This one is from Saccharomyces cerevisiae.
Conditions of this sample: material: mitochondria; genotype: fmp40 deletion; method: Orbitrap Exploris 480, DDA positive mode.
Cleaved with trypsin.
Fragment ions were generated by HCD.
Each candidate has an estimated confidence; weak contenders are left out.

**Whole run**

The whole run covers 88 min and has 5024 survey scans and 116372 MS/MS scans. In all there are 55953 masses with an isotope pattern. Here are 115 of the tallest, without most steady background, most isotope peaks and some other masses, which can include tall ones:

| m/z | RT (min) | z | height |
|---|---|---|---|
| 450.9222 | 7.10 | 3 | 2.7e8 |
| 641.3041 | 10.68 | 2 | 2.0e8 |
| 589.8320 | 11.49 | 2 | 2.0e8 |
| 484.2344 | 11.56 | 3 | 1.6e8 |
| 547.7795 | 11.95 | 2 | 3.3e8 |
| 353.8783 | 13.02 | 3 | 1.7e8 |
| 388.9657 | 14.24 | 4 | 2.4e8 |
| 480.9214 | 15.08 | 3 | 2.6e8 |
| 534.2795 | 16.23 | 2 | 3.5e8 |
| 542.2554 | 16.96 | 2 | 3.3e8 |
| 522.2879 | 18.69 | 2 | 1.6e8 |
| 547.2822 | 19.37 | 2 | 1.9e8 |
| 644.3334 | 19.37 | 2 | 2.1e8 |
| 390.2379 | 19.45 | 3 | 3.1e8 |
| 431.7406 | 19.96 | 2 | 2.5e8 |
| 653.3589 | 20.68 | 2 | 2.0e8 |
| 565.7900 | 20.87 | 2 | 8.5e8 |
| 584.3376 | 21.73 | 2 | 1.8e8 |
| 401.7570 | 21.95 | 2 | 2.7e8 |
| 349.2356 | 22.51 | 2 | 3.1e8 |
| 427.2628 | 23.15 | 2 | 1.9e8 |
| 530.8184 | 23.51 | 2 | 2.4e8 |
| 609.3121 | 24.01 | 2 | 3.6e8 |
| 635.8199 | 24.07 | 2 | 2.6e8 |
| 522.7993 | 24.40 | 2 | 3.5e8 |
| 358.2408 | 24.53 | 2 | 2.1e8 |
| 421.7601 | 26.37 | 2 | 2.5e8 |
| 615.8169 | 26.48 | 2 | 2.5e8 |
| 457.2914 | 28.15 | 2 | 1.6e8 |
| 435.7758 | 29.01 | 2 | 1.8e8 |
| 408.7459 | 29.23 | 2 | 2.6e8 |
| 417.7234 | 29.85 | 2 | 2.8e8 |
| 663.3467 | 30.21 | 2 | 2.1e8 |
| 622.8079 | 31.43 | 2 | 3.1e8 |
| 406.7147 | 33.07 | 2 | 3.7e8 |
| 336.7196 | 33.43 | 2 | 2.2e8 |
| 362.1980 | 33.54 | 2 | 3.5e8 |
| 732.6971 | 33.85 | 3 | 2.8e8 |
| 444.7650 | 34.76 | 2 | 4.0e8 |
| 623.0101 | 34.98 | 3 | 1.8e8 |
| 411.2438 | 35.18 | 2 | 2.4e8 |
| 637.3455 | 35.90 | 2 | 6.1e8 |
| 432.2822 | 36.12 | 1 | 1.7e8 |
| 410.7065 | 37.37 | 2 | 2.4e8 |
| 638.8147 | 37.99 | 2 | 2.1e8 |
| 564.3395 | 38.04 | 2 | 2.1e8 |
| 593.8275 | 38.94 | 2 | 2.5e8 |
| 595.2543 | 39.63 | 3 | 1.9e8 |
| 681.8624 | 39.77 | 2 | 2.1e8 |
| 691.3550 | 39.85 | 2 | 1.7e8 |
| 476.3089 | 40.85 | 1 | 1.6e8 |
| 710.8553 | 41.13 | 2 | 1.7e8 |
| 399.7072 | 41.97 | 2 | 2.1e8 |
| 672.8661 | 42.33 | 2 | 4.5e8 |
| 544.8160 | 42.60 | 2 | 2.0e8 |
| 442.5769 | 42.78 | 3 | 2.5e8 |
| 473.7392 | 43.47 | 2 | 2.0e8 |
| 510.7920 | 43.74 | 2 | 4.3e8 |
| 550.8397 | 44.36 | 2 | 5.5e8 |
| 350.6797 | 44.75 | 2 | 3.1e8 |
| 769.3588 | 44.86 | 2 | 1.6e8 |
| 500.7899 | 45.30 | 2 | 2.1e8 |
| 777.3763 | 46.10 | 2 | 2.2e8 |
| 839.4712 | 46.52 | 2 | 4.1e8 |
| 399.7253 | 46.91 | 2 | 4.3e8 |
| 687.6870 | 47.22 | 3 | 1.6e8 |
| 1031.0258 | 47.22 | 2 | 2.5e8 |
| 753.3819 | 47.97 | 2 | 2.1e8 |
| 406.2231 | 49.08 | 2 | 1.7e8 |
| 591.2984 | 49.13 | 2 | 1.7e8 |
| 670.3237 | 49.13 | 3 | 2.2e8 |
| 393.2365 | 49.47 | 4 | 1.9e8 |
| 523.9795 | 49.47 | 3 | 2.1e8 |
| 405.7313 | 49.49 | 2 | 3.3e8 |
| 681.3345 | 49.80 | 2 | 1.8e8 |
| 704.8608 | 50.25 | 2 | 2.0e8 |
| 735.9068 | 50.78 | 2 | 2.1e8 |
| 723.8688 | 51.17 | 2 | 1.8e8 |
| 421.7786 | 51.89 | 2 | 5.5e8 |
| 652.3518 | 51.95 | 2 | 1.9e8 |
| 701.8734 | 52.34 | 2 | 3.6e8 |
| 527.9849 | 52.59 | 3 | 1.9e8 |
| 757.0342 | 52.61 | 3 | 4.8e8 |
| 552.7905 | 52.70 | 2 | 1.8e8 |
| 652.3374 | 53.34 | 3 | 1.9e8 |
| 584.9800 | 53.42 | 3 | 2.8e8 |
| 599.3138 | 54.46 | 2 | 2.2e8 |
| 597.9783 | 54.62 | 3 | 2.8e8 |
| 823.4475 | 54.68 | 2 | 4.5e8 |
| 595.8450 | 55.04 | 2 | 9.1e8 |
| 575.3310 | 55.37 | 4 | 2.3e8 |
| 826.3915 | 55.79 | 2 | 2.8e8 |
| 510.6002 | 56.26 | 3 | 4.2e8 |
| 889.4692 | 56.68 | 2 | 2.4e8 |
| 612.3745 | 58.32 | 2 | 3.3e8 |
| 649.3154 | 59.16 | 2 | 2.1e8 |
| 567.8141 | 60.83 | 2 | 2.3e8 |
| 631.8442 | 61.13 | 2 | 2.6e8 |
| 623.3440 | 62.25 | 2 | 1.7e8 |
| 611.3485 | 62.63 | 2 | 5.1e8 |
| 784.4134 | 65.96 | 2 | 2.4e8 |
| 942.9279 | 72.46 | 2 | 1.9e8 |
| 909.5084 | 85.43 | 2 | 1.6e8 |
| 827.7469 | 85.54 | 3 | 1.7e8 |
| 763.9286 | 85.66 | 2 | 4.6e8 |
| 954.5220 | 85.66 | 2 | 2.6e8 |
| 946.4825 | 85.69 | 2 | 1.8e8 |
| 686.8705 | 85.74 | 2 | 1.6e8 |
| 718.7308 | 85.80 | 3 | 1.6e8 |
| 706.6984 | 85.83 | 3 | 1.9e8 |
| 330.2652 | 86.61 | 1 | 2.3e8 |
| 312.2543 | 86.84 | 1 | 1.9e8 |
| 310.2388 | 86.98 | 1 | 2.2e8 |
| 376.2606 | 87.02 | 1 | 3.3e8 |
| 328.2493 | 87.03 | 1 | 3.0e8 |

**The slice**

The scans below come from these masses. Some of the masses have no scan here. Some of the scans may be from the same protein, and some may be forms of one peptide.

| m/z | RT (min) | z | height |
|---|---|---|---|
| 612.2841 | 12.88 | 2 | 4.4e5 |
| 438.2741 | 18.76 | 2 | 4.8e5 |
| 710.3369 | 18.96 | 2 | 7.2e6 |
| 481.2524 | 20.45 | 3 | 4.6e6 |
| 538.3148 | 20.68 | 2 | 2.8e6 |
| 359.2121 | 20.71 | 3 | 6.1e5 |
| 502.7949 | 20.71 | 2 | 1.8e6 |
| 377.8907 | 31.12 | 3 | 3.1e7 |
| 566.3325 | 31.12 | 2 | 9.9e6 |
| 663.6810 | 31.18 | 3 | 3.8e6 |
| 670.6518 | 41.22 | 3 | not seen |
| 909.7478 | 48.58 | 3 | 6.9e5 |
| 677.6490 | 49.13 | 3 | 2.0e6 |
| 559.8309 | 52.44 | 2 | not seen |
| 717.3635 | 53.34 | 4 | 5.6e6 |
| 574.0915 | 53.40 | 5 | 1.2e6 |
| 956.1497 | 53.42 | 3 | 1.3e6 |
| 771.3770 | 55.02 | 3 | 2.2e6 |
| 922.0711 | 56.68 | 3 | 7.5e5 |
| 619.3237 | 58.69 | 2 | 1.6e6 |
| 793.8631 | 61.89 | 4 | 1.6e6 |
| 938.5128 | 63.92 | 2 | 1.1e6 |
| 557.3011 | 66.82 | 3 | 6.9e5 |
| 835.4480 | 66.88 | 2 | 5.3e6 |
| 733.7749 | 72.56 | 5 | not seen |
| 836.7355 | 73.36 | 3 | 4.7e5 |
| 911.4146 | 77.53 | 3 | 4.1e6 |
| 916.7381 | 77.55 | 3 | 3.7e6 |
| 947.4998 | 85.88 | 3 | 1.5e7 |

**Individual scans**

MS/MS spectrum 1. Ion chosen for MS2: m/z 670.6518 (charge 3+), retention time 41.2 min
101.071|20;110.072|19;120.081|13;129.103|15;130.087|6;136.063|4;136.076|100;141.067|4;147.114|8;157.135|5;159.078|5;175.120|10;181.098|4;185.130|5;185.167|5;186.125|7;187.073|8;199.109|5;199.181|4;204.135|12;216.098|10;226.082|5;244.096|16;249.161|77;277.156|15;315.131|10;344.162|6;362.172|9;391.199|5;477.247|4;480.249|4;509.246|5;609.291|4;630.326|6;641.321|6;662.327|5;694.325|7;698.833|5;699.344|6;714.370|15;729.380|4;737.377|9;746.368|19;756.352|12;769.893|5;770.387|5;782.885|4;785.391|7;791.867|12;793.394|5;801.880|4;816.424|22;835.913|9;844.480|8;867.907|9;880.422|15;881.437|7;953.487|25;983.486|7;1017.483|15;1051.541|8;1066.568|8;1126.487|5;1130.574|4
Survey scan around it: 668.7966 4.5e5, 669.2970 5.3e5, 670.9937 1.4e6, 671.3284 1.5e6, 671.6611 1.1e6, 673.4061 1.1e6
Hits:
  ADQLAN(deam)DTENSIKEFEGK 50%
  ADQLAN(deam)DTENSLKEFEGK 50%
The sequence fits with Ile and with Leu.
Source protein: Import motor subunit, mitochondrial (SSC1, P0CS90) (or a close relative)
Peak assignments, assuming the first:
147.11: y1
204.14: y2
480.25: y4
609.29: y5
737.38: y6
1051.54: y9
641.32: y11^2
698.83: y12^2
756.35: y13^2
791.87: y14^2
187.07: b2
315.13: b3
129.10: y1-H2O
130.09: y1-NH3
186.13: y2-H2O
159.08: a2
101.07: immonium Q
120.08: immonium F

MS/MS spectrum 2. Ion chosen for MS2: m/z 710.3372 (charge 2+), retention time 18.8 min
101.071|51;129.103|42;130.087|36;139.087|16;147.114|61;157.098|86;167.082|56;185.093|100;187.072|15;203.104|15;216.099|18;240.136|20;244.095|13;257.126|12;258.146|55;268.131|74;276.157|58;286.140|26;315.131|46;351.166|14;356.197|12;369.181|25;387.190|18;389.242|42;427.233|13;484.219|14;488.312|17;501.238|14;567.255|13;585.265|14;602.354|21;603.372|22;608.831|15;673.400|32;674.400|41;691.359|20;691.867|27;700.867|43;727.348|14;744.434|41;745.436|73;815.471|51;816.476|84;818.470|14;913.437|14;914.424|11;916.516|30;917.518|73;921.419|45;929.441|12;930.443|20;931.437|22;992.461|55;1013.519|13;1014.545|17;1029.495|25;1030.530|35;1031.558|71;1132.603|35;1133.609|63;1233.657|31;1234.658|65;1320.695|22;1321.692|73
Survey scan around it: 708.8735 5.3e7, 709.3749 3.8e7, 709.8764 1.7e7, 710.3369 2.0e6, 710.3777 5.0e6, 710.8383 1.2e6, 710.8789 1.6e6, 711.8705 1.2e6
Hits:
  ADQLAN(deam)DTENSIK 45%
  ADQLAN(deam)DTENSLK 45%
The sequence fits with Ile and with Leu.
Source protein: Import motor subunit, mitochondrial (SSC1, P0CS90) (or a close relative)
Peak assignments, assuming the first:
147.11: y1
691.36: y6
921.42: y8
992.46: y9
187.07: b2
315.13: b3
129.10: y1-H2O
130.09: y1-NH3
101.07: immonium Q

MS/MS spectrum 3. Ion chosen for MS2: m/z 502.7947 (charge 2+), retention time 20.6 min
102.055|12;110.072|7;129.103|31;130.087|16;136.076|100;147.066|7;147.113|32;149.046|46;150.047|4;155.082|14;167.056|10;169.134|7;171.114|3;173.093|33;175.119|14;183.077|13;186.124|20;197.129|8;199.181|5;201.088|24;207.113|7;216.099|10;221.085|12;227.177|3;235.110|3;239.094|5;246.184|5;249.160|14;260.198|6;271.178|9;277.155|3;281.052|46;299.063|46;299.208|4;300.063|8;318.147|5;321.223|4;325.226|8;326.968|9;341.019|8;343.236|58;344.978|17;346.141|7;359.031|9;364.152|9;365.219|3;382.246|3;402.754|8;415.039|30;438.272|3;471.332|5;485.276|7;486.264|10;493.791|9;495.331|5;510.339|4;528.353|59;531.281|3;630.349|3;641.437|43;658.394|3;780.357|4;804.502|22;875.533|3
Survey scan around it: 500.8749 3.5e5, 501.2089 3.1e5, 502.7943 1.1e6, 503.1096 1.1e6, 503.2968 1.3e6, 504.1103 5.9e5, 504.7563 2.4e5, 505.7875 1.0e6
Hits:
  EAYLGKPVK 99%
Source protein: Import motor subunit, mitochondrial (SSC1, P0CS90)
Peak assignments:
147.11: y1
246.18: y2
343.24: y3
471.33: y4
528.35: y5
641.44: y6
321.22: y6^2
804.50: y7
402.75: y7^2
875.53: y8
438.27: y8^2
201.09: b2
364.15: b3
129.10: y1-H2O
130.09: y1-NH3
325.23: y3-H2O
183.08: b2-H2O
346.14: b3-H2O
102.06: a1
173.09: a2
493.79: parent-H2O^2
169.13: int. PV-CO
171.11: int. LG
186.12: int. GK
197.13: int. PV
207.11: int. AY-CO
235.11: int. AY
249.16: int. YL-CO
277.16: int. YL
299.21: int. LGK
382.25: int. GKPV
136.08: immonium Y

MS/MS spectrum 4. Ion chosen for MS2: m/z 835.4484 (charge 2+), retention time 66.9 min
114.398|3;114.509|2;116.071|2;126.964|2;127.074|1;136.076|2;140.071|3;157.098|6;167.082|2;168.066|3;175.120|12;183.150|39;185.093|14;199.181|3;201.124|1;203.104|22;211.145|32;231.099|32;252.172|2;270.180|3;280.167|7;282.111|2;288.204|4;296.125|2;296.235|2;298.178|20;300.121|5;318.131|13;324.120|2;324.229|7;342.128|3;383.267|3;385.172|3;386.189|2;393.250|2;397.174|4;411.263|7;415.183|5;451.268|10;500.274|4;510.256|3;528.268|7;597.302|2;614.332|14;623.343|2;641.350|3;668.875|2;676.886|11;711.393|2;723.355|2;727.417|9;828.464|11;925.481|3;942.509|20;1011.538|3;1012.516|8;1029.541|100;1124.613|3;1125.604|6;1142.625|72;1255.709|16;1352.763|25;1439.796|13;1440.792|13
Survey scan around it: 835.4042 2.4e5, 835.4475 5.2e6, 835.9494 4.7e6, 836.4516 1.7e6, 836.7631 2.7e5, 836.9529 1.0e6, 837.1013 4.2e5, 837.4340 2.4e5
Hits:
  TESPIISNTLYYIR 99%
Source protein: Cytochrome c oxidase assembly factor 1 (COA1, P40452)
Peak assignments:
175.12: y1
288.20: y2
451.27: y3
614.33: y4
727.42: y5
828.46: y6
942.51: y7
1029.54: y8
1142.63: y9
1255.71: y10
1352.76: y11
676.89: y11^2
1439.80: y12
231.10: b2
318.13: b3
415.18: b4
528.27: b5
641.35: b6
597.30: y4-NH3
1011.54: y8-H2O
1012.52: y8-NH3
1124.61: y9-H2O
1125.60: y9-NH3
711.39: y12-H2O^2
300.12: b3-H2O
397.17: b4-H2O
510.26: b5-H2O
623.34: b6-H2O
203.10: a2
500.27: a5
157.10: int. SP-CO
167.08: int. SP-H2O
183.15: int. PI-CO
185.09: int. SP
201.12: int. IS
211.15: int. PI
280.17: int. SPI-H2O
298.18: int. SPI
324.23: int. PII
411.26: int. SPII
136.08: immonium Y
1440.79: y12+i

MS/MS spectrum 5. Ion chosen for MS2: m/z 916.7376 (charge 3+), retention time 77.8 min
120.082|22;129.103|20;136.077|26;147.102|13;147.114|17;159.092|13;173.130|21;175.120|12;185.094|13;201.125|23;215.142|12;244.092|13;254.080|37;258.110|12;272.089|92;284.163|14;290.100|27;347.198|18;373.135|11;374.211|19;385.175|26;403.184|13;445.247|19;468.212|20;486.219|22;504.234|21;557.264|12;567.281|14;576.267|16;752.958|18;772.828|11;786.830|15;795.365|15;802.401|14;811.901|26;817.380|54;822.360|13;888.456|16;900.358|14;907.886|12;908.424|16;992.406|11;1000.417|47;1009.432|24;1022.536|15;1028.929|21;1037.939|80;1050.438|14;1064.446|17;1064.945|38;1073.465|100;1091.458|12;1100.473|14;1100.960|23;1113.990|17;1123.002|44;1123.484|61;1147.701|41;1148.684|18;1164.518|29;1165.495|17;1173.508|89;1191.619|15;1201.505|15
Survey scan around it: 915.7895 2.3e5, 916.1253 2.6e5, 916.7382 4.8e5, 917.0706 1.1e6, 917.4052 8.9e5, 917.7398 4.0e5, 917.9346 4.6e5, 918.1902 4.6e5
Hits:
  DSSITVAGSSGLSENEIEQMVNDAEK + a calcium ion in place of two protons (+37.947 Da) (site open) 40%
Source protein: Import motor subunit, mitochondrial (SSC1, P0CS90), if the peptide is right
Peak assignments:
147.11: y1
347.20: y3
576.27: y5
1009.43: y18^2
1037.94: y19^2
1073.47: y20^2
1123.00: y21^2
1173.51: y22^2
290.10: b3
403.18: b4
504.23: b5
129.10: y1-H2O
1000.42: y18-H2O^2
1028.93: y19-H2O^2
1064.45: y20-H2O^2
1064.95: y20-NH3^2
1113.99: y21-H2O^2
1164.52: y22-H2O^2
272.09: b3-H2O
385.18: b4-H2O
486.22: b5-H2O
173.13: int. SI-CO
201.13: int. SI
215.14: int. IT
258.11: int. EQ

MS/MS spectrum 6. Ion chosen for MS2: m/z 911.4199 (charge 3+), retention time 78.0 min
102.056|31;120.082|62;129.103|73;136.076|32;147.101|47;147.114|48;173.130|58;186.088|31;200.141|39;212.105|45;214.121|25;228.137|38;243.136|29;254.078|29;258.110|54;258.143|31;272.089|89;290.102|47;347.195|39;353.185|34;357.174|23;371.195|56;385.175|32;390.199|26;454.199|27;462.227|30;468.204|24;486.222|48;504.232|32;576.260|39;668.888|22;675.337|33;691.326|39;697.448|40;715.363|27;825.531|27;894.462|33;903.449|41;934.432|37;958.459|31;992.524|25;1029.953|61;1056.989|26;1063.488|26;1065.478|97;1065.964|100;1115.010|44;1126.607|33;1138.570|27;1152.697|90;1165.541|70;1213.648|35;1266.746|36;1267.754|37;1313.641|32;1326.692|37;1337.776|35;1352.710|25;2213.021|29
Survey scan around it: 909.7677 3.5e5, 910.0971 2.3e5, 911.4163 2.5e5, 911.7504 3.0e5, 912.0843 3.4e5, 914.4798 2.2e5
Hits:
  DSSITVAGSSGLSENEIEQMVNDAEK and a sodium ion in place of a proton (+21.982 Da), position not fixed by the fragments 40%
Source protein: Import motor subunit, mitochondrial (SSC1, P0CS90), if the peptide is right
Peak assignments:
147.11: y1
347.20: y3
462.23: y4
576.26: y5
675.34: y6
934.43: y8
1063.49: y9
1029.95: y19^2
1065.48: y20^2
1115.01: y21^2
1165.54: y22^2
290.10: b3
504.23: b5
129.10: y1-H2O
258.14: y2-H2O
272.09: b3-H2O
385.18: b4-H2O
486.22: b5-H2O
228.14: int. VAG
353.19: int. IEQ-H2O
371.20: int. IEQ
102.06: immonium E

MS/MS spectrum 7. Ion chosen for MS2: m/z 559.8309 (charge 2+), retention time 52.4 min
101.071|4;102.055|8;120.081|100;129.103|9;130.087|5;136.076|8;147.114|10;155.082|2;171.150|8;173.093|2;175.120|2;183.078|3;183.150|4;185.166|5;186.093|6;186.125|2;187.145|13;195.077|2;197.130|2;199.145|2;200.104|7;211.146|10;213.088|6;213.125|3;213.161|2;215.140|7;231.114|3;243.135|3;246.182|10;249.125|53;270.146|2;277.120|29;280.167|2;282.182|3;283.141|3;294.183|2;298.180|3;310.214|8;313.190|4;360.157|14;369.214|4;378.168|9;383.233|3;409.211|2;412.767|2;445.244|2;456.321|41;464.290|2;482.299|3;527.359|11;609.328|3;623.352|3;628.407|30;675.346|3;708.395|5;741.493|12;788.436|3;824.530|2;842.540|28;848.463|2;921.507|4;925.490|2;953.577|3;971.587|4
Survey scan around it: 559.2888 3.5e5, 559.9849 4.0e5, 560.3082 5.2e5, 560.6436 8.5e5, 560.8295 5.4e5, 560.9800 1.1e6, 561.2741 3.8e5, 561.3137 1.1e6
Hits:
  FETLTAPLVK 99%
Source protein: Import motor subunit, mitochondrial (SSC1, P0CS90)
Peak assignments:
147.11: y1
246.18: y2
456.32: y4
527.36: y5
628.41: y6
741.49: y7
842.54: y8
971.59: y9
277.12: b2
378.17: b3
129.10: y1-H2O
130.09: y1-NH3
824.53: y8-H2O
412.77: y8-H2O^2
953.58: y9-H2O
360.16: b3-H2O
249.13: a2
155.08: int. TA-H2O
173.09: int. TA
183.15: int. PL-CO
185.17: int. LV-CO
187.15: int. TL-CO
197.13: int. TL-H2O
211.15: int. PL
213.16: int. LV
215.14: int. TL
270.15: int. TAP
282.18: int. APL
310.21: int. PLV
383.23: int. LTAP
102.06: immonium E
120.08: immonium F

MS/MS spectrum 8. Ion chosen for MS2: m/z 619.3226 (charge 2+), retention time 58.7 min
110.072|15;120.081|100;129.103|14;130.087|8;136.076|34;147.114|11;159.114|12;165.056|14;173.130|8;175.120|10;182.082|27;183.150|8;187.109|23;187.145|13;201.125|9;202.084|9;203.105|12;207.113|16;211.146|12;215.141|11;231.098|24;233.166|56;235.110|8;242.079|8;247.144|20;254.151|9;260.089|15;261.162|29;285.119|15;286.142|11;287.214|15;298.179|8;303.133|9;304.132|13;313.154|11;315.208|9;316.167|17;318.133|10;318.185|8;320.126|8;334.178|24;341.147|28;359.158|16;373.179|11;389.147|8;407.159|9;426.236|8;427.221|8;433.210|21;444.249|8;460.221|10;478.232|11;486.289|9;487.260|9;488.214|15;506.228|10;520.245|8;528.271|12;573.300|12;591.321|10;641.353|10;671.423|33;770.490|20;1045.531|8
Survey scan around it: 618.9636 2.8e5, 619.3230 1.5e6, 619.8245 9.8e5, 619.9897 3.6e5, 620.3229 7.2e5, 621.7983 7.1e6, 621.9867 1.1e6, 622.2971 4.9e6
Against scan 4, this peptide measures about 432.25 Da lighter. The peaks in common include that scan's b2, b3, b5 and b6. Shifted by that mass: that scan's y4 to 182.08 (y1 here).
Hits:
  TESPIISNTLY 80%
Source protein: Cytochrome c oxidase assembly factor 1 (COA1, P40452), if the peptide is right
Peak assignments:
182.08: y1
231.10: b2
318.13: b3
528.27: b5
641.35: b6
203.11: a2
136.08: immonium Y

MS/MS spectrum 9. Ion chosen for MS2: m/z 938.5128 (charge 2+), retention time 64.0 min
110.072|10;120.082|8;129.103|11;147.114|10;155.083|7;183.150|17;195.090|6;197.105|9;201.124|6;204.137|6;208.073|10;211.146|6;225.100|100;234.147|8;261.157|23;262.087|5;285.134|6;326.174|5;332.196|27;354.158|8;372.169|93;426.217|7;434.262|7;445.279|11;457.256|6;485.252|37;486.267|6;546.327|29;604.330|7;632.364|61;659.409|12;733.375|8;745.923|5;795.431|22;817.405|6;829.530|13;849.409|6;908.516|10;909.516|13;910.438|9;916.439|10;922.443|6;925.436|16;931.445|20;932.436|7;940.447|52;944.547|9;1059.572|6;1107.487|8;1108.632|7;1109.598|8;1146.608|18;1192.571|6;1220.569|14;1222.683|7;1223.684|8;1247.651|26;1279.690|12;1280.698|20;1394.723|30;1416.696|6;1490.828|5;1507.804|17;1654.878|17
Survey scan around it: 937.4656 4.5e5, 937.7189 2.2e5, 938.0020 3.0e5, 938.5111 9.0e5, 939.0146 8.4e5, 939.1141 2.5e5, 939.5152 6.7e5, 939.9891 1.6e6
Hits:
  LDTGPIGNSLLYPTSLSK 99%
Source protein: Mitochondrial MYO2 receptor-related protein 1 (MMR1, Q06324)
Peak assignments:
147.11: y1
234.15: y2
434.26: y4
632.36: y6
795.43: y7
908.52: y8
1108.63: y10
1222.68: y11
1279.69: y12
129.10: y1-H2O
201.12: a2
1223.68: y11+i

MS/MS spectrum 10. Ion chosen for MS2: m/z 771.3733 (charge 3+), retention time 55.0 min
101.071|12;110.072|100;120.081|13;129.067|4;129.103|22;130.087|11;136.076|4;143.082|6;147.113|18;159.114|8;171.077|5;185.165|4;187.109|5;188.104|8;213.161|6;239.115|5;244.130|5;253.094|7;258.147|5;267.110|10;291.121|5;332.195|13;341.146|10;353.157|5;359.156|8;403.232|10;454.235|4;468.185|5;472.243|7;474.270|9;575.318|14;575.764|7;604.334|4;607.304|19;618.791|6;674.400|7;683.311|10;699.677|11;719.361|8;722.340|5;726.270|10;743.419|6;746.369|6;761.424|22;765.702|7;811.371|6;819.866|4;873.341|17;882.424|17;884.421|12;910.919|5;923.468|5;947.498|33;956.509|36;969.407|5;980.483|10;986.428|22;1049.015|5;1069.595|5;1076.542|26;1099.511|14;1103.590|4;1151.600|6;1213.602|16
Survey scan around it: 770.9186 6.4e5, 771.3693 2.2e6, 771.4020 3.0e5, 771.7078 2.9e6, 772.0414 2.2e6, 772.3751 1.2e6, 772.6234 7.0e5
Hits:
  NTHDEEFLIHEWSVTAAGQK 99%
Source protein: Cytochrome c oxidase assembly factor 1 (COA1, P40452)
Peak assignments:
147.11: y1
332.20: y3
403.23: y4
474.27: y5
575.32: y6
761.42: y8
947.50: y9
1076.54: y10
1213.60: y11
607.30: y11^2
980.48: y17^2
1049.02: y18^2
699.68: y18^3
353.16: b3
468.19: b4
726.27: b6
873.34: b7
986.43: b8
1099.51: b9
618.79: b10^2
683.31: b11^2
819.87: b13^2
129.10: y1-H2O
130.09: y1-NH3
258.15: y2-NH3
969.41: b8-NH3
910.92: b15-H2O^2
188.10: a2
765.70: parent-NH3^3
129.07: int. AG
143.08: int. AA
159.11: int. SV-CO
187.11: int. SV
239.12: int. TH
244.13: int. TAA
253.09: int. HD
267.11: int. HE
101.07: immonium Q
110.07: immonium H
120.08: immonium F

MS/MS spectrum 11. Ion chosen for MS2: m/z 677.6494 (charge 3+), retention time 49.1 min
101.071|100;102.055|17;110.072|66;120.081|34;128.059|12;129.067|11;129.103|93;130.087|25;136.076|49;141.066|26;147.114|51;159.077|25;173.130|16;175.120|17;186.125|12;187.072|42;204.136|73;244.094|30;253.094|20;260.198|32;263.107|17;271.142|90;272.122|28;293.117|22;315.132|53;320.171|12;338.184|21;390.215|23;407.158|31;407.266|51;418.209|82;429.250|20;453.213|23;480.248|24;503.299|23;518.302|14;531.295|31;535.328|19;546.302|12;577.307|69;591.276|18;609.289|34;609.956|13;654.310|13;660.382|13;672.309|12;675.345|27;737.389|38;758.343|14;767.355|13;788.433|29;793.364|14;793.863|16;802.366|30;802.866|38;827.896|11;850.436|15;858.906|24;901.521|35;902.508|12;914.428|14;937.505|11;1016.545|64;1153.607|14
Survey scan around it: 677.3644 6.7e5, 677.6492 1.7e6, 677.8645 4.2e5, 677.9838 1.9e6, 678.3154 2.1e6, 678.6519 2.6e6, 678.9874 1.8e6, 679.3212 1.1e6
Hits:
  ADQLANDTENSIKEFEGK plus a sodium ion in place of a proton (+21.982 Da), site not determined 45%
  ADQLANDTENSLKEFEGK with a sodium ion in place of a proton (+21.982 Da); the site is not settled 45%
The sequence fits with Ile and with Leu.
Source protein: Import motor subunit, mitochondrial (SSC1, P0CS90) (or a close relative)
Peak assignments, assuming the first:
147.11: y1
204.14: y2
480.25: y4
609.29: y5
737.39: y6
937.51: y8
802.37: y14^2
858.91: y15^2
187.07: b2
315.13: b3
129.10: y1-H2O
130.09: y1-NH3
186.13: y2-H2O
591.28: y5-H2O
758.34: y13-NH3^2
793.36: y14-H2O^2
793.86: y14-NH3^2
914.43: y16-NH3^2
767.36: b14-H2O^2
159.08: a2
518.30: int. IKEF
101.07: immonium Q
102.06: immonium E
120.08: immonium F
802.87: y14^2+i

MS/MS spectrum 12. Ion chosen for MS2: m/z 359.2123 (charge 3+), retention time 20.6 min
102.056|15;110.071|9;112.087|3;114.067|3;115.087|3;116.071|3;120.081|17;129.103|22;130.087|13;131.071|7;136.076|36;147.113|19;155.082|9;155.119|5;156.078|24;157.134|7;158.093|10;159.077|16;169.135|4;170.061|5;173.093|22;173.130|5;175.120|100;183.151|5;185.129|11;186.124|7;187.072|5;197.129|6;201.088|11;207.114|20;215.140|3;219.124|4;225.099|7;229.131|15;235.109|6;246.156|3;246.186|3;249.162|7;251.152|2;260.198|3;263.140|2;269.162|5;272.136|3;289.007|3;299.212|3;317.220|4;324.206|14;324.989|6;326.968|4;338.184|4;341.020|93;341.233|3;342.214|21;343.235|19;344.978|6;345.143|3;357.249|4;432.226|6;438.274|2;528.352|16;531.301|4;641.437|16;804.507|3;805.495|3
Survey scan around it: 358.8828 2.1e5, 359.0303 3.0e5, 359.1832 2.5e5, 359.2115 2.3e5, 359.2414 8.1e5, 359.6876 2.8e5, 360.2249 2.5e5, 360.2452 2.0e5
Compared with scan 3, this peptide measures about 71.04 Da heavier. The two peak together, so the shorter may have broken off the longer in the ion source. Recurring here: scan 3's y1, y2, y3, y5, y6, y7 and y8^2.
Hits:
  AEAYLGKPVK 99%
Source protein: Import motor subunit, mitochondrial (SSC1, P0CS90)
Peak assignments:
147.11: y1
246.19: y2
343.24: y3
528.35: y5
641.44: y6
804.51: y7
438.27: y8^2
201.09: b2
129.10: y1-H2O
130.09: y1-NH3
173.09: a2
102.06: immonium E
136.08: immonium Y

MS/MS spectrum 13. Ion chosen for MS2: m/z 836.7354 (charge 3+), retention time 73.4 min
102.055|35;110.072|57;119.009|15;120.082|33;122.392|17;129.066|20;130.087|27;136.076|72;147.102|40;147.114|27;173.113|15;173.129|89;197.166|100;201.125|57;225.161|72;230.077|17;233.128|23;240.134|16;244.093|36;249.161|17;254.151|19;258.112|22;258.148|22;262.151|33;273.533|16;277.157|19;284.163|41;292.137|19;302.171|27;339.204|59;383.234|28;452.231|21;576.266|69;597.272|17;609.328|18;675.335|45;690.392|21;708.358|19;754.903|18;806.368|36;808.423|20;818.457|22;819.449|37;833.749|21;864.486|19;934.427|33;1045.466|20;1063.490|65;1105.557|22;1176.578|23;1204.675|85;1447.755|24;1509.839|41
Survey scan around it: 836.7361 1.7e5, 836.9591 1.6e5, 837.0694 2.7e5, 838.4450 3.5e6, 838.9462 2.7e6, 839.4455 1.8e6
Hits:
  SITVAGSSGLSENEIEQMVNDAEK 90%
Source protein: Import motor subunit, mitochondrial (SSC1, P0CS90)
Peak assignments:
147.11: y1
576.27: y5
675.34: y6
806.37: y7
934.43: y8
1063.49: y9
1176.58: y10
201.13: b2
302.17: b3
130.09: y1-NH3
258.15: y2-H2O
1045.47: y9-H2O
284.16: b3-H2O
383.23: b4-H2O
173.13: a2
102.06: immonium E

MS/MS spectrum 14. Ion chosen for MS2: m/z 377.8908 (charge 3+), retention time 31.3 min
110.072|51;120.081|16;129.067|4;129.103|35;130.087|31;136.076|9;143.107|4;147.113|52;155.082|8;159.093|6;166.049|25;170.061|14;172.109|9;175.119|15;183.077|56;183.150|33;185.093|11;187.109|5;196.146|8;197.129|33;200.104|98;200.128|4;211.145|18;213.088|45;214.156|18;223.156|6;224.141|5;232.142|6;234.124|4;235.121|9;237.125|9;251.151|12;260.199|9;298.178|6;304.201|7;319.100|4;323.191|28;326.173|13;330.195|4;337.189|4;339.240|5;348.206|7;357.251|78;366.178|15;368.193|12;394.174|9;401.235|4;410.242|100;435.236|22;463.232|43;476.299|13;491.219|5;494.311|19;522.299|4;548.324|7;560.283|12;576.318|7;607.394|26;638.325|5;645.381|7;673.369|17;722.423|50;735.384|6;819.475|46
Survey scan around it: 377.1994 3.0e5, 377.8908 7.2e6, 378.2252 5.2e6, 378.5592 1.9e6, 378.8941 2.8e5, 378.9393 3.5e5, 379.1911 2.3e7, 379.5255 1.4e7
Hits:
  AQLPDIHPIK 99%
Source protein: Large ribosomal subunit protein uL5m (MRPL7, P36519)
Peak assignments:
147.11: y1
260.20: y2
357.25: y3
494.31: y4
607.39: y5
304.20: y5^2
722.42: y6
819.48: y7
200.10: b2
410.24: b4
129.10: y1-H2O
130.09: y1-NH3
339.24: y3-H2O
476.30: y4-H2O
401.24: y7-H2O^2
522.30: y9-NH3^2
183.08: b2-NH3
172.11: a2
183.15: int. LP-CO
185.09: int. PD-CO
211.15: int. LP
213.09: int. PD
223.16: int. IH-CO
235.12: int. HP
251.15: int. IH
326.17: int. LPD
348.21: int. IHP
366.18: int. DIH
463.23: int. PDIH
560.28: int. PDIHP
673.37: int. PDIHPI
110.07: immonium H

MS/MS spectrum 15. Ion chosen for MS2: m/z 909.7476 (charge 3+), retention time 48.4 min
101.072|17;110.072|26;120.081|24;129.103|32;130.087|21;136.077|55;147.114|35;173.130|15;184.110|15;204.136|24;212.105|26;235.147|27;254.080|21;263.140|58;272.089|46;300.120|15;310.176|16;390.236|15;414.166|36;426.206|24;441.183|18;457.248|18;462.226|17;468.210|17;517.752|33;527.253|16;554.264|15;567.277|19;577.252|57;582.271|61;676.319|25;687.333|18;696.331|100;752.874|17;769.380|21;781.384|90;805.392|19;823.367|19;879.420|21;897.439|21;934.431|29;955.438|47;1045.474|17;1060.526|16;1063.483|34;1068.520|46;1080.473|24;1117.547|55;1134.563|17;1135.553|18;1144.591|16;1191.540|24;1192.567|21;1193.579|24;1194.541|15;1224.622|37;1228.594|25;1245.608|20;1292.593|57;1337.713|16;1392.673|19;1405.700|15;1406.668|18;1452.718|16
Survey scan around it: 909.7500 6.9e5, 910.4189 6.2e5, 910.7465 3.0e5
Hits:
  DSSITVAGSSGLSENEIEQM(ox)VN(deam)DAEK 60%
Source protein: Import motor subunit, mitochondrial (SSC1, P0CS90), if the peptide is right
Peak assignments:
147.11: y1
462.23: y4
577.25: y5
676.32: y6
823.37: y7
1080.47: y9
955.44: y17^2
129.10: y1-H2O
130.09: y1-NH3
272.09: b3-H2O
101.07: immonium Q

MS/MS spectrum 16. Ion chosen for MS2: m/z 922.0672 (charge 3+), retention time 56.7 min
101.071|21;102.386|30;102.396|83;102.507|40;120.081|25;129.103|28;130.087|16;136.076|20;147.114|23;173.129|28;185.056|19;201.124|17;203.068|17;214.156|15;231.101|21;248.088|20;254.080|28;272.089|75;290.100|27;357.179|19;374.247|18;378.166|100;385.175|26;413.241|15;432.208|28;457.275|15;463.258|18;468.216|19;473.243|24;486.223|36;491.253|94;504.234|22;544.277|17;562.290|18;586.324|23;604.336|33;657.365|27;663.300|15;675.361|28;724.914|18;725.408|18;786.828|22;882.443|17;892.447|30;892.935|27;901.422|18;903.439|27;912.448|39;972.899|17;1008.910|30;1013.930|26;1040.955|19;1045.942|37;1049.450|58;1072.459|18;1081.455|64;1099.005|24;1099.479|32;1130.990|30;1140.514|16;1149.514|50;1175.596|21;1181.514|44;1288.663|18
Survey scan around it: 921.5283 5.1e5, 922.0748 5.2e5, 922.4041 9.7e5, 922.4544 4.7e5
Hits:
  DSSITVAGSSGLSENEIEQM(ox)VNDAEK + a calcium ion in place of two protons (+37.947 Da) (site open) 40%
Source protein: Import motor subunit, mitochondrial (SSC1, P0CS90), if the peptide is right
Peak assignments:
147.11: y1
1045.94: y19^2
1081.46: y20^2
1130.99: y21^2
1181.51: y22^2
203.07: b2
290.10: b3
504.23: b5
129.10: y1-H2O
130.09: y1-NH3
1008.91: y18-NH3^2
1049.45: y20-CH4SO^2
1072.46: y20-H2O^2
1149.51: y22-CH4SO^2
185.06: b2-H2O
272.09: b3-H2O
385.18: b4-H2O
486.22: b5-H2O
357.18: int. NEI
101.07: immonium Q

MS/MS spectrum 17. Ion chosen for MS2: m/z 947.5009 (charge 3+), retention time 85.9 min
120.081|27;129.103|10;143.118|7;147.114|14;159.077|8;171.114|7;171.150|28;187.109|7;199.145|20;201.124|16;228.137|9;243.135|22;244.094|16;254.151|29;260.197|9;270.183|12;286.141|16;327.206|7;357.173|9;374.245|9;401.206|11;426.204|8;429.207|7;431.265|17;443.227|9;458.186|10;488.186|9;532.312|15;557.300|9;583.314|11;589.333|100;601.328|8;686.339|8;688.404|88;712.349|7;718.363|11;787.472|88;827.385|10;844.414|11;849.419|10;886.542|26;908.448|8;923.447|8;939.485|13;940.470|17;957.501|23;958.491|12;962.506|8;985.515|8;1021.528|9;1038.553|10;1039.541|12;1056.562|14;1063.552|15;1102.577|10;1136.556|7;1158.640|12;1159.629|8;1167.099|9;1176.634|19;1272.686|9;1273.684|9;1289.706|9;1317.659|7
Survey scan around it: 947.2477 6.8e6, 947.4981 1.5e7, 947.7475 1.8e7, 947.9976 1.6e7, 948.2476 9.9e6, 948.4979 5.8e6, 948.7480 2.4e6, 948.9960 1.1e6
Hits:
  VVAVFDLGGGTFDISILDIDN(deam)GVFEVK 50%
Source protein: Import motor subunit, mitochondrial (SSC1, P0CS90), if the peptide is right
Peak assignments:
147.11: y1
908.45: y8
1021.53: y9
1136.56: y10
199.15: b2
270.18: b3
129.10: y1-H2O
171.15: a2
120.08: immonium F

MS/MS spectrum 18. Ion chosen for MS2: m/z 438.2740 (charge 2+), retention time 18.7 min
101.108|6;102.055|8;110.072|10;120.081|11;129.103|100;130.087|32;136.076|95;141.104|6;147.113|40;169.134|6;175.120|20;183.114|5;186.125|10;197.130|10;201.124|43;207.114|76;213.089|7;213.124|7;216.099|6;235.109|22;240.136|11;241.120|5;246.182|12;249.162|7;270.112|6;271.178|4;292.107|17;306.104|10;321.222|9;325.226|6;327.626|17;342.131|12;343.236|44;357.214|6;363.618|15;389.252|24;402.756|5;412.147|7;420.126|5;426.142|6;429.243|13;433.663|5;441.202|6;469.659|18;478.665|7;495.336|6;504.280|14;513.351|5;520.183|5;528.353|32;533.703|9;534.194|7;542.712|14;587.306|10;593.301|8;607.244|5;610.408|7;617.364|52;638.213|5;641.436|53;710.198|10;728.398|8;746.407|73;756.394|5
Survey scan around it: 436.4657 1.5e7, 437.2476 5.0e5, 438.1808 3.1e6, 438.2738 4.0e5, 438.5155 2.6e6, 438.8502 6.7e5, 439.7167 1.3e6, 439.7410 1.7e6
Against scan 3, the neutral mass is about 129.04 Da lighter. The peaks in common include that scan's y1, y2, y3, y5, y6, y6^2 and y7^2. Moved by the same mass: that scan's b3 to 235.11 (b2 here).
Hits:
  AYLGKPVK 99%
Source protein: Import motor subunit, mitochondrial (SSC1, P0CS90)
Peak assignments:
147.11: y1
246.18: y2
343.24: y3
528.35: y5
641.44: y6
321.22: y6^2
402.76: y7^2
235.11: b2
129.10: y1-H2O
130.09: y1-NH3
325.23: y3-H2O
207.11: a2
101.11: immonium K
136.08: immonium Y

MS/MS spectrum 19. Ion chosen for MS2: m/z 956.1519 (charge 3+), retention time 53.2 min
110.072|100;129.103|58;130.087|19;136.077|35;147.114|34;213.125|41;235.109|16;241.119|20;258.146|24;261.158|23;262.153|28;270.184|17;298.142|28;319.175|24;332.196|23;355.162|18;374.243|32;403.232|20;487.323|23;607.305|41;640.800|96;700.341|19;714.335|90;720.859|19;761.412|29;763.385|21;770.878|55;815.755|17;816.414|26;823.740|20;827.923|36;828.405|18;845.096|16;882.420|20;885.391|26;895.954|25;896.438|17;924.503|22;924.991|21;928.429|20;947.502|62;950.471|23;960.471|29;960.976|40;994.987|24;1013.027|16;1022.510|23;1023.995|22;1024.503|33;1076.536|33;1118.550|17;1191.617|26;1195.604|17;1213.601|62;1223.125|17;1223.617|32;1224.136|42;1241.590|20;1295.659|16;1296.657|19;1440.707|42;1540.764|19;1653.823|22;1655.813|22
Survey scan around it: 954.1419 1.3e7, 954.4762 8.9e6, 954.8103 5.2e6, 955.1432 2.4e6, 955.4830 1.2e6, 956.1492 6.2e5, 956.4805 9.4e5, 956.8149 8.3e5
Relative to scan 10, the neutral mass is about 554.34 Da heavier. The peaks in common include scan 10's y1, y3, y4, y8, y9, y10, y11 and y11^2. Moved by the same mass, divided by the ion's charge: scan 10's b4 to 1022.51 (b9 here), b8 to 1540.76 (b13 here), b9 to 1653.82 (b14 here), b10^2 to 895.95 (b15^2 here), b11^2 to 960.47 (b16^2 here).
Hits:
  LVADRNTHDEEFLIHEWSVTAAGQK 90%
Source protein: Cytochrome c oxidase assembly factor 1 (COA1, P40452)
Peak assignments:
147.11: y1
332.20: y3
403.23: y4
761.41: y8
947.50: y9
1076.54: y10
1213.60: y11
607.31: y11^2
1022.51: b9
640.80: b11^2
714.34: b12^2
1540.76: b13
770.88: b13^2
1653.82: b14
895.95: b15^2
960.47: b16^2
129.10: y1-H2O
130.09: y1-NH3
258.15: y2-NH3
1195.60: y11-H2O
950.47: parent-NH3^3
374.24: int. FLI
110.07: immonium H
960.98: b16^2+i

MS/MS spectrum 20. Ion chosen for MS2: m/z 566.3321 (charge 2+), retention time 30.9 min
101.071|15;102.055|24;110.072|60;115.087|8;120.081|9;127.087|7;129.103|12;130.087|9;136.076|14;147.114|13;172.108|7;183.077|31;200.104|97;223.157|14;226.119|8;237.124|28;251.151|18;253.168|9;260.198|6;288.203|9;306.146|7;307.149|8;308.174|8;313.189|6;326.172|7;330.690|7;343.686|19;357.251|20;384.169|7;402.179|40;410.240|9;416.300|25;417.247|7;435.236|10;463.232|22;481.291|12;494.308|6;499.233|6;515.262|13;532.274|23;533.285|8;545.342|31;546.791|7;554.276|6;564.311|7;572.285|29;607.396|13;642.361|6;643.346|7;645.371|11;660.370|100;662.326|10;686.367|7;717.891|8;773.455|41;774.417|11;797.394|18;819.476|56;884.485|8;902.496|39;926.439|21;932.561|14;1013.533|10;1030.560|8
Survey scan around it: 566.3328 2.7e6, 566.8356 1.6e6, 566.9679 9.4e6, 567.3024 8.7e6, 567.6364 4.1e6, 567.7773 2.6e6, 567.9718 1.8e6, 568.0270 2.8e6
Same neutral mass as scan 14, at another charge and at about the same time. Shared peaks include that scan's b2, b4, y1, y2, y3, y4, y5 and y7.
Hits:
  AQLPDIHPIK 99%
Source protein: Large ribosomal subunit protein uL5m (MRPL7, P36519)
Peak assignments:
147.11: y1
260.20: y2
357.25: y3
494.31: y4
607.40: y5
819.48: y7
932.56: y8
200.10: b2
313.19: b3
410.24: b4
129.10: y1-H2O
130.09: y1-NH3
183.08: b2-NH3
172.11: a2
326.17: int. LPD
463.23: int. PDIH
101.07: immonium Q
110.07: immonium H
Probable co-eluting peptide: TYHLGPQEIDEIRK, charge 3, m/z 566.97; its peaks: b3 402.18, y3 416.30, b4 515.26, y4 545.34, b5 572.29, y5 660.37, y6 773.46, b7 797.39, y7 902.50, b8 926.44, y8 1030.56

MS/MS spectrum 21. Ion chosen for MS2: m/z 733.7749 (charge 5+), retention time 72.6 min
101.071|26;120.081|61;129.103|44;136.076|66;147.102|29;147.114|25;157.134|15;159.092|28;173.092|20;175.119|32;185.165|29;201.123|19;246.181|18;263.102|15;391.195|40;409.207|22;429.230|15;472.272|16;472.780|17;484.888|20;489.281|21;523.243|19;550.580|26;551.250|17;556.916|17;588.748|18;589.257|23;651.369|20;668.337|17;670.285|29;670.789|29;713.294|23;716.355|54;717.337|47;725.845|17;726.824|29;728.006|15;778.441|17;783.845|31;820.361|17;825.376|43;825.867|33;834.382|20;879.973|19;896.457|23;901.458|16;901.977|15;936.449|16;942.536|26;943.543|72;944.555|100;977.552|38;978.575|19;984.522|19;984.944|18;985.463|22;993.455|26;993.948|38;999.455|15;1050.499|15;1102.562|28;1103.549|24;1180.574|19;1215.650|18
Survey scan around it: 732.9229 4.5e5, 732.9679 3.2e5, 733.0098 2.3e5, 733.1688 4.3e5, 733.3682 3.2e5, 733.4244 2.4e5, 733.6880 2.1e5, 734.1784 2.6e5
Hits:
  DTHADRLN(deam)DHYLNTLQSDLLLINYSHNAAVVK 75%
Source protein: Large ribosomal subunit protein uL5m (MRPL7, P36519), if the peptide is right
Peak assignments:
147.11: y1
246.18: y2
1102.56: y10
1215.65: y11
588.75: b10^2
670.29: b11^2
726.82: b12^2
484.89: b12^3
783.85: b13^2
834.38: b14^2
129.10: y1-H2O
825.38: b14-H2O^2
825.87: b14-NH3^2
391.20: int. YLN
101.07: immonium Q
136.08: immonium Y
670.79: b11^2+i

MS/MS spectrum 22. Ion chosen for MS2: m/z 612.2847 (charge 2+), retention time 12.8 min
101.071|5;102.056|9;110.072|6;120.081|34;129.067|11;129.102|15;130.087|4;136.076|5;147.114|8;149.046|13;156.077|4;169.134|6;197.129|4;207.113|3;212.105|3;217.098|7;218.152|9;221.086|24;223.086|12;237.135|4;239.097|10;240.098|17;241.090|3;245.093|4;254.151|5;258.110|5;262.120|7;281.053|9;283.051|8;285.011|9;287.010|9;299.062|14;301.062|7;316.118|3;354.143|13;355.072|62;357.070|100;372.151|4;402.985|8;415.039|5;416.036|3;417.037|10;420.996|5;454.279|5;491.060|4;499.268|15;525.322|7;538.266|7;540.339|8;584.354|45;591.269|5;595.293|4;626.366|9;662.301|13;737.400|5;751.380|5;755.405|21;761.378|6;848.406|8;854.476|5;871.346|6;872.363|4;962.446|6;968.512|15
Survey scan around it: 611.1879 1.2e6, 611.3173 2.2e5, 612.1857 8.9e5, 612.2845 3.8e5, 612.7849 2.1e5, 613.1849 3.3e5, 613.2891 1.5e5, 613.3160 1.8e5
Hits:
  FNNSVAEDEAK 90%
Source protein: Cytochrome c oxidase assembly factor 1 (COA1, P40452)
Peak assignments:
147.11: y1
218.15: y2
591.27: y5
662.30: y6
761.38: y7
848.41: y8
962.45: y9
262.12: b2
129.10: y1-H2O
130.09: y1-NH3
245.09: b2-NH3
102.06: immonium E
120.08: immonium F

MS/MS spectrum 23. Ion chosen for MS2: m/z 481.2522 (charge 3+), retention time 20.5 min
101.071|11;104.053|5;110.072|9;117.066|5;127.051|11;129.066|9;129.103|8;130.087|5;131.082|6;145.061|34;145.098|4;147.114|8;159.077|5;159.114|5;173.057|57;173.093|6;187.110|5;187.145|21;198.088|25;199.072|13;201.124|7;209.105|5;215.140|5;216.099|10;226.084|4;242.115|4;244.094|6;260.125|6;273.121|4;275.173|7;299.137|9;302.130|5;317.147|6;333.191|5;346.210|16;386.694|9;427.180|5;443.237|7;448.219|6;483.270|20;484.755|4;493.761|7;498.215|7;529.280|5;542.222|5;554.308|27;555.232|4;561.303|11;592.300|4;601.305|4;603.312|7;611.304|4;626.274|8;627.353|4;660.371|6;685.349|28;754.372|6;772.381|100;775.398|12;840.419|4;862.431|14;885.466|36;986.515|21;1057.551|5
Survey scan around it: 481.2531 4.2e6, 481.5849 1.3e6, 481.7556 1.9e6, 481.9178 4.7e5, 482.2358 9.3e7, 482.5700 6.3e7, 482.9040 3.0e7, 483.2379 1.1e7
Hits:
  IDRELPDPTTER 60%
Source protein: Cytochrome c oxidase assembly factor 1 (COA1, P40452), if the peptide is right
Peak assignments:
603.31: y5
627.35: b5
201.12: a2

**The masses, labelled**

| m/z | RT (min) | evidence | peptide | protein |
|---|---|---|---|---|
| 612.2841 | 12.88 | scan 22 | FNNSVAEDEAK | COA1 |
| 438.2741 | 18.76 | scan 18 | AYLGKPVK | SSC1 |
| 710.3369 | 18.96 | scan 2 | ADQLAN(deam)DTENSIK (I or L uncertain) | SSC1 (or a close relative) |
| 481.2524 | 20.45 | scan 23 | IDRELPDPTTER (uncertain) | COA1, if the peptide is right |
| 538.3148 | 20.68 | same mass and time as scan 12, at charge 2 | AEAYLGKPVK | SSC1 |
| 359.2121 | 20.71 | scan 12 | AEAYLGKPVK | SSC1 |
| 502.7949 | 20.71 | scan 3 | EAYLGKPVK | SSC1 |
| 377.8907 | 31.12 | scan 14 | AQLPDIHPIK | MRPL7 |
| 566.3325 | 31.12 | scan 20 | AQLPDIHPIK | MRPL7 |
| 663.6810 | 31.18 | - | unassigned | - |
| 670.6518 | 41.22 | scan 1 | ADQLAN(deam)DTENSIKEFEGK (I or L uncertain) | SSC1 (or a close relative) |
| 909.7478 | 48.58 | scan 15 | DSSITVAGSSGLSENEIEQM(ox)VN(deam)DAEK (uncertain) | SSC1, if the peptide is right |
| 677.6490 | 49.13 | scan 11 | ADQLANDTENSIKEFEGK with a sodium ion in place of a proton (+21.982 Da) (unlocalised) (I or L uncertain) | SSC1 (or a close relative) |
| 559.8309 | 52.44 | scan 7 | FETLTAPLVK | SSC1 |
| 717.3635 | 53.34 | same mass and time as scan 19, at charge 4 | LVADRNTHDEEFLIHEWSVTAAGQK | COA1 |
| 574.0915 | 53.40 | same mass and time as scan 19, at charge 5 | LVADRNTHDEEFLIHEWSVTAAGQK | COA1 |
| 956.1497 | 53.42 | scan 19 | LVADRNTHDEEFLIHEWSVTAAGQK | COA1 |
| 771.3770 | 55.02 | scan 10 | NTHDEEFLIHEWSVTAAGQK | COA1 |
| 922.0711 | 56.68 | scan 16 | DSSITVAGSSGLSENEIEQM(ox)VNDAEK plus a calcium ion in place of two protons (+37.947 Da), site not determined (only a guess) | SSC1, if the peptide is right |
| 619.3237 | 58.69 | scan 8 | TESPIISNTLY (uncertain) | COA1, if the peptide is right |
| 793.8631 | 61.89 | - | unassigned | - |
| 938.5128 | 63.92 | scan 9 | LDTGPIGNSLLYPTSLSK | MMR1 |
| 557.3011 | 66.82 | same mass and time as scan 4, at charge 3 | TESPIISNTLYYIR | COA1 |
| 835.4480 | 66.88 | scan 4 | TESPIISNTLYYIR | COA1 |
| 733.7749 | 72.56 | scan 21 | DTHADRLN(deam)DHYLNTLQSDLLLINYSHNAAVVK (uncertain) | MRPL7, if the peptide is right |
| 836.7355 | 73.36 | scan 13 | SITVAGSSGLSENEIEQMVNDAEK | SSC1 |
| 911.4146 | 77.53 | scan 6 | DSSITVAGSSGLSENEIEQMVNDAEK and a sodium ion in place of a proton (+21.982 Da), position not fixed by the fragments (only a guess) | SSC1, if the peptide is right |
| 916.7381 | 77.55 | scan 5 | DSSITVAGSSGLSENEIEQMVNDAEK and a calcium ion in place of two protons (+37.947 Da), position not fixed by the fragments (only a guess) | SSC1, if the peptide is right |
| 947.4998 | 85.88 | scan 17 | VVAVFDLGGGTFDISILDIDN(deam)GVFEVK (uncertain) | SSC1, if the peptide is right |

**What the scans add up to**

- Scans 1, 2, 3, 7, 11, 12, 13 and 18: 7 peptides of Import motor subunit, mitochondrial (SSC1, P0CS90). These scans cover residues 155-164, 328-337, 521-544 and 562-579 of its 654 residues. 2 of the peptides could also come from a close relative. Scans 5, 6, 15, 16 and 17 may belong here too.
- Scans 4, 10, 19 and 22: 4 peptides of Cytochrome c oxidase assembly factor 1 (COA1, P40452). These scans cover residues 37-47, 97-110 and 161-185 of its 197 residues. Scans 8 and 23 may belong here too.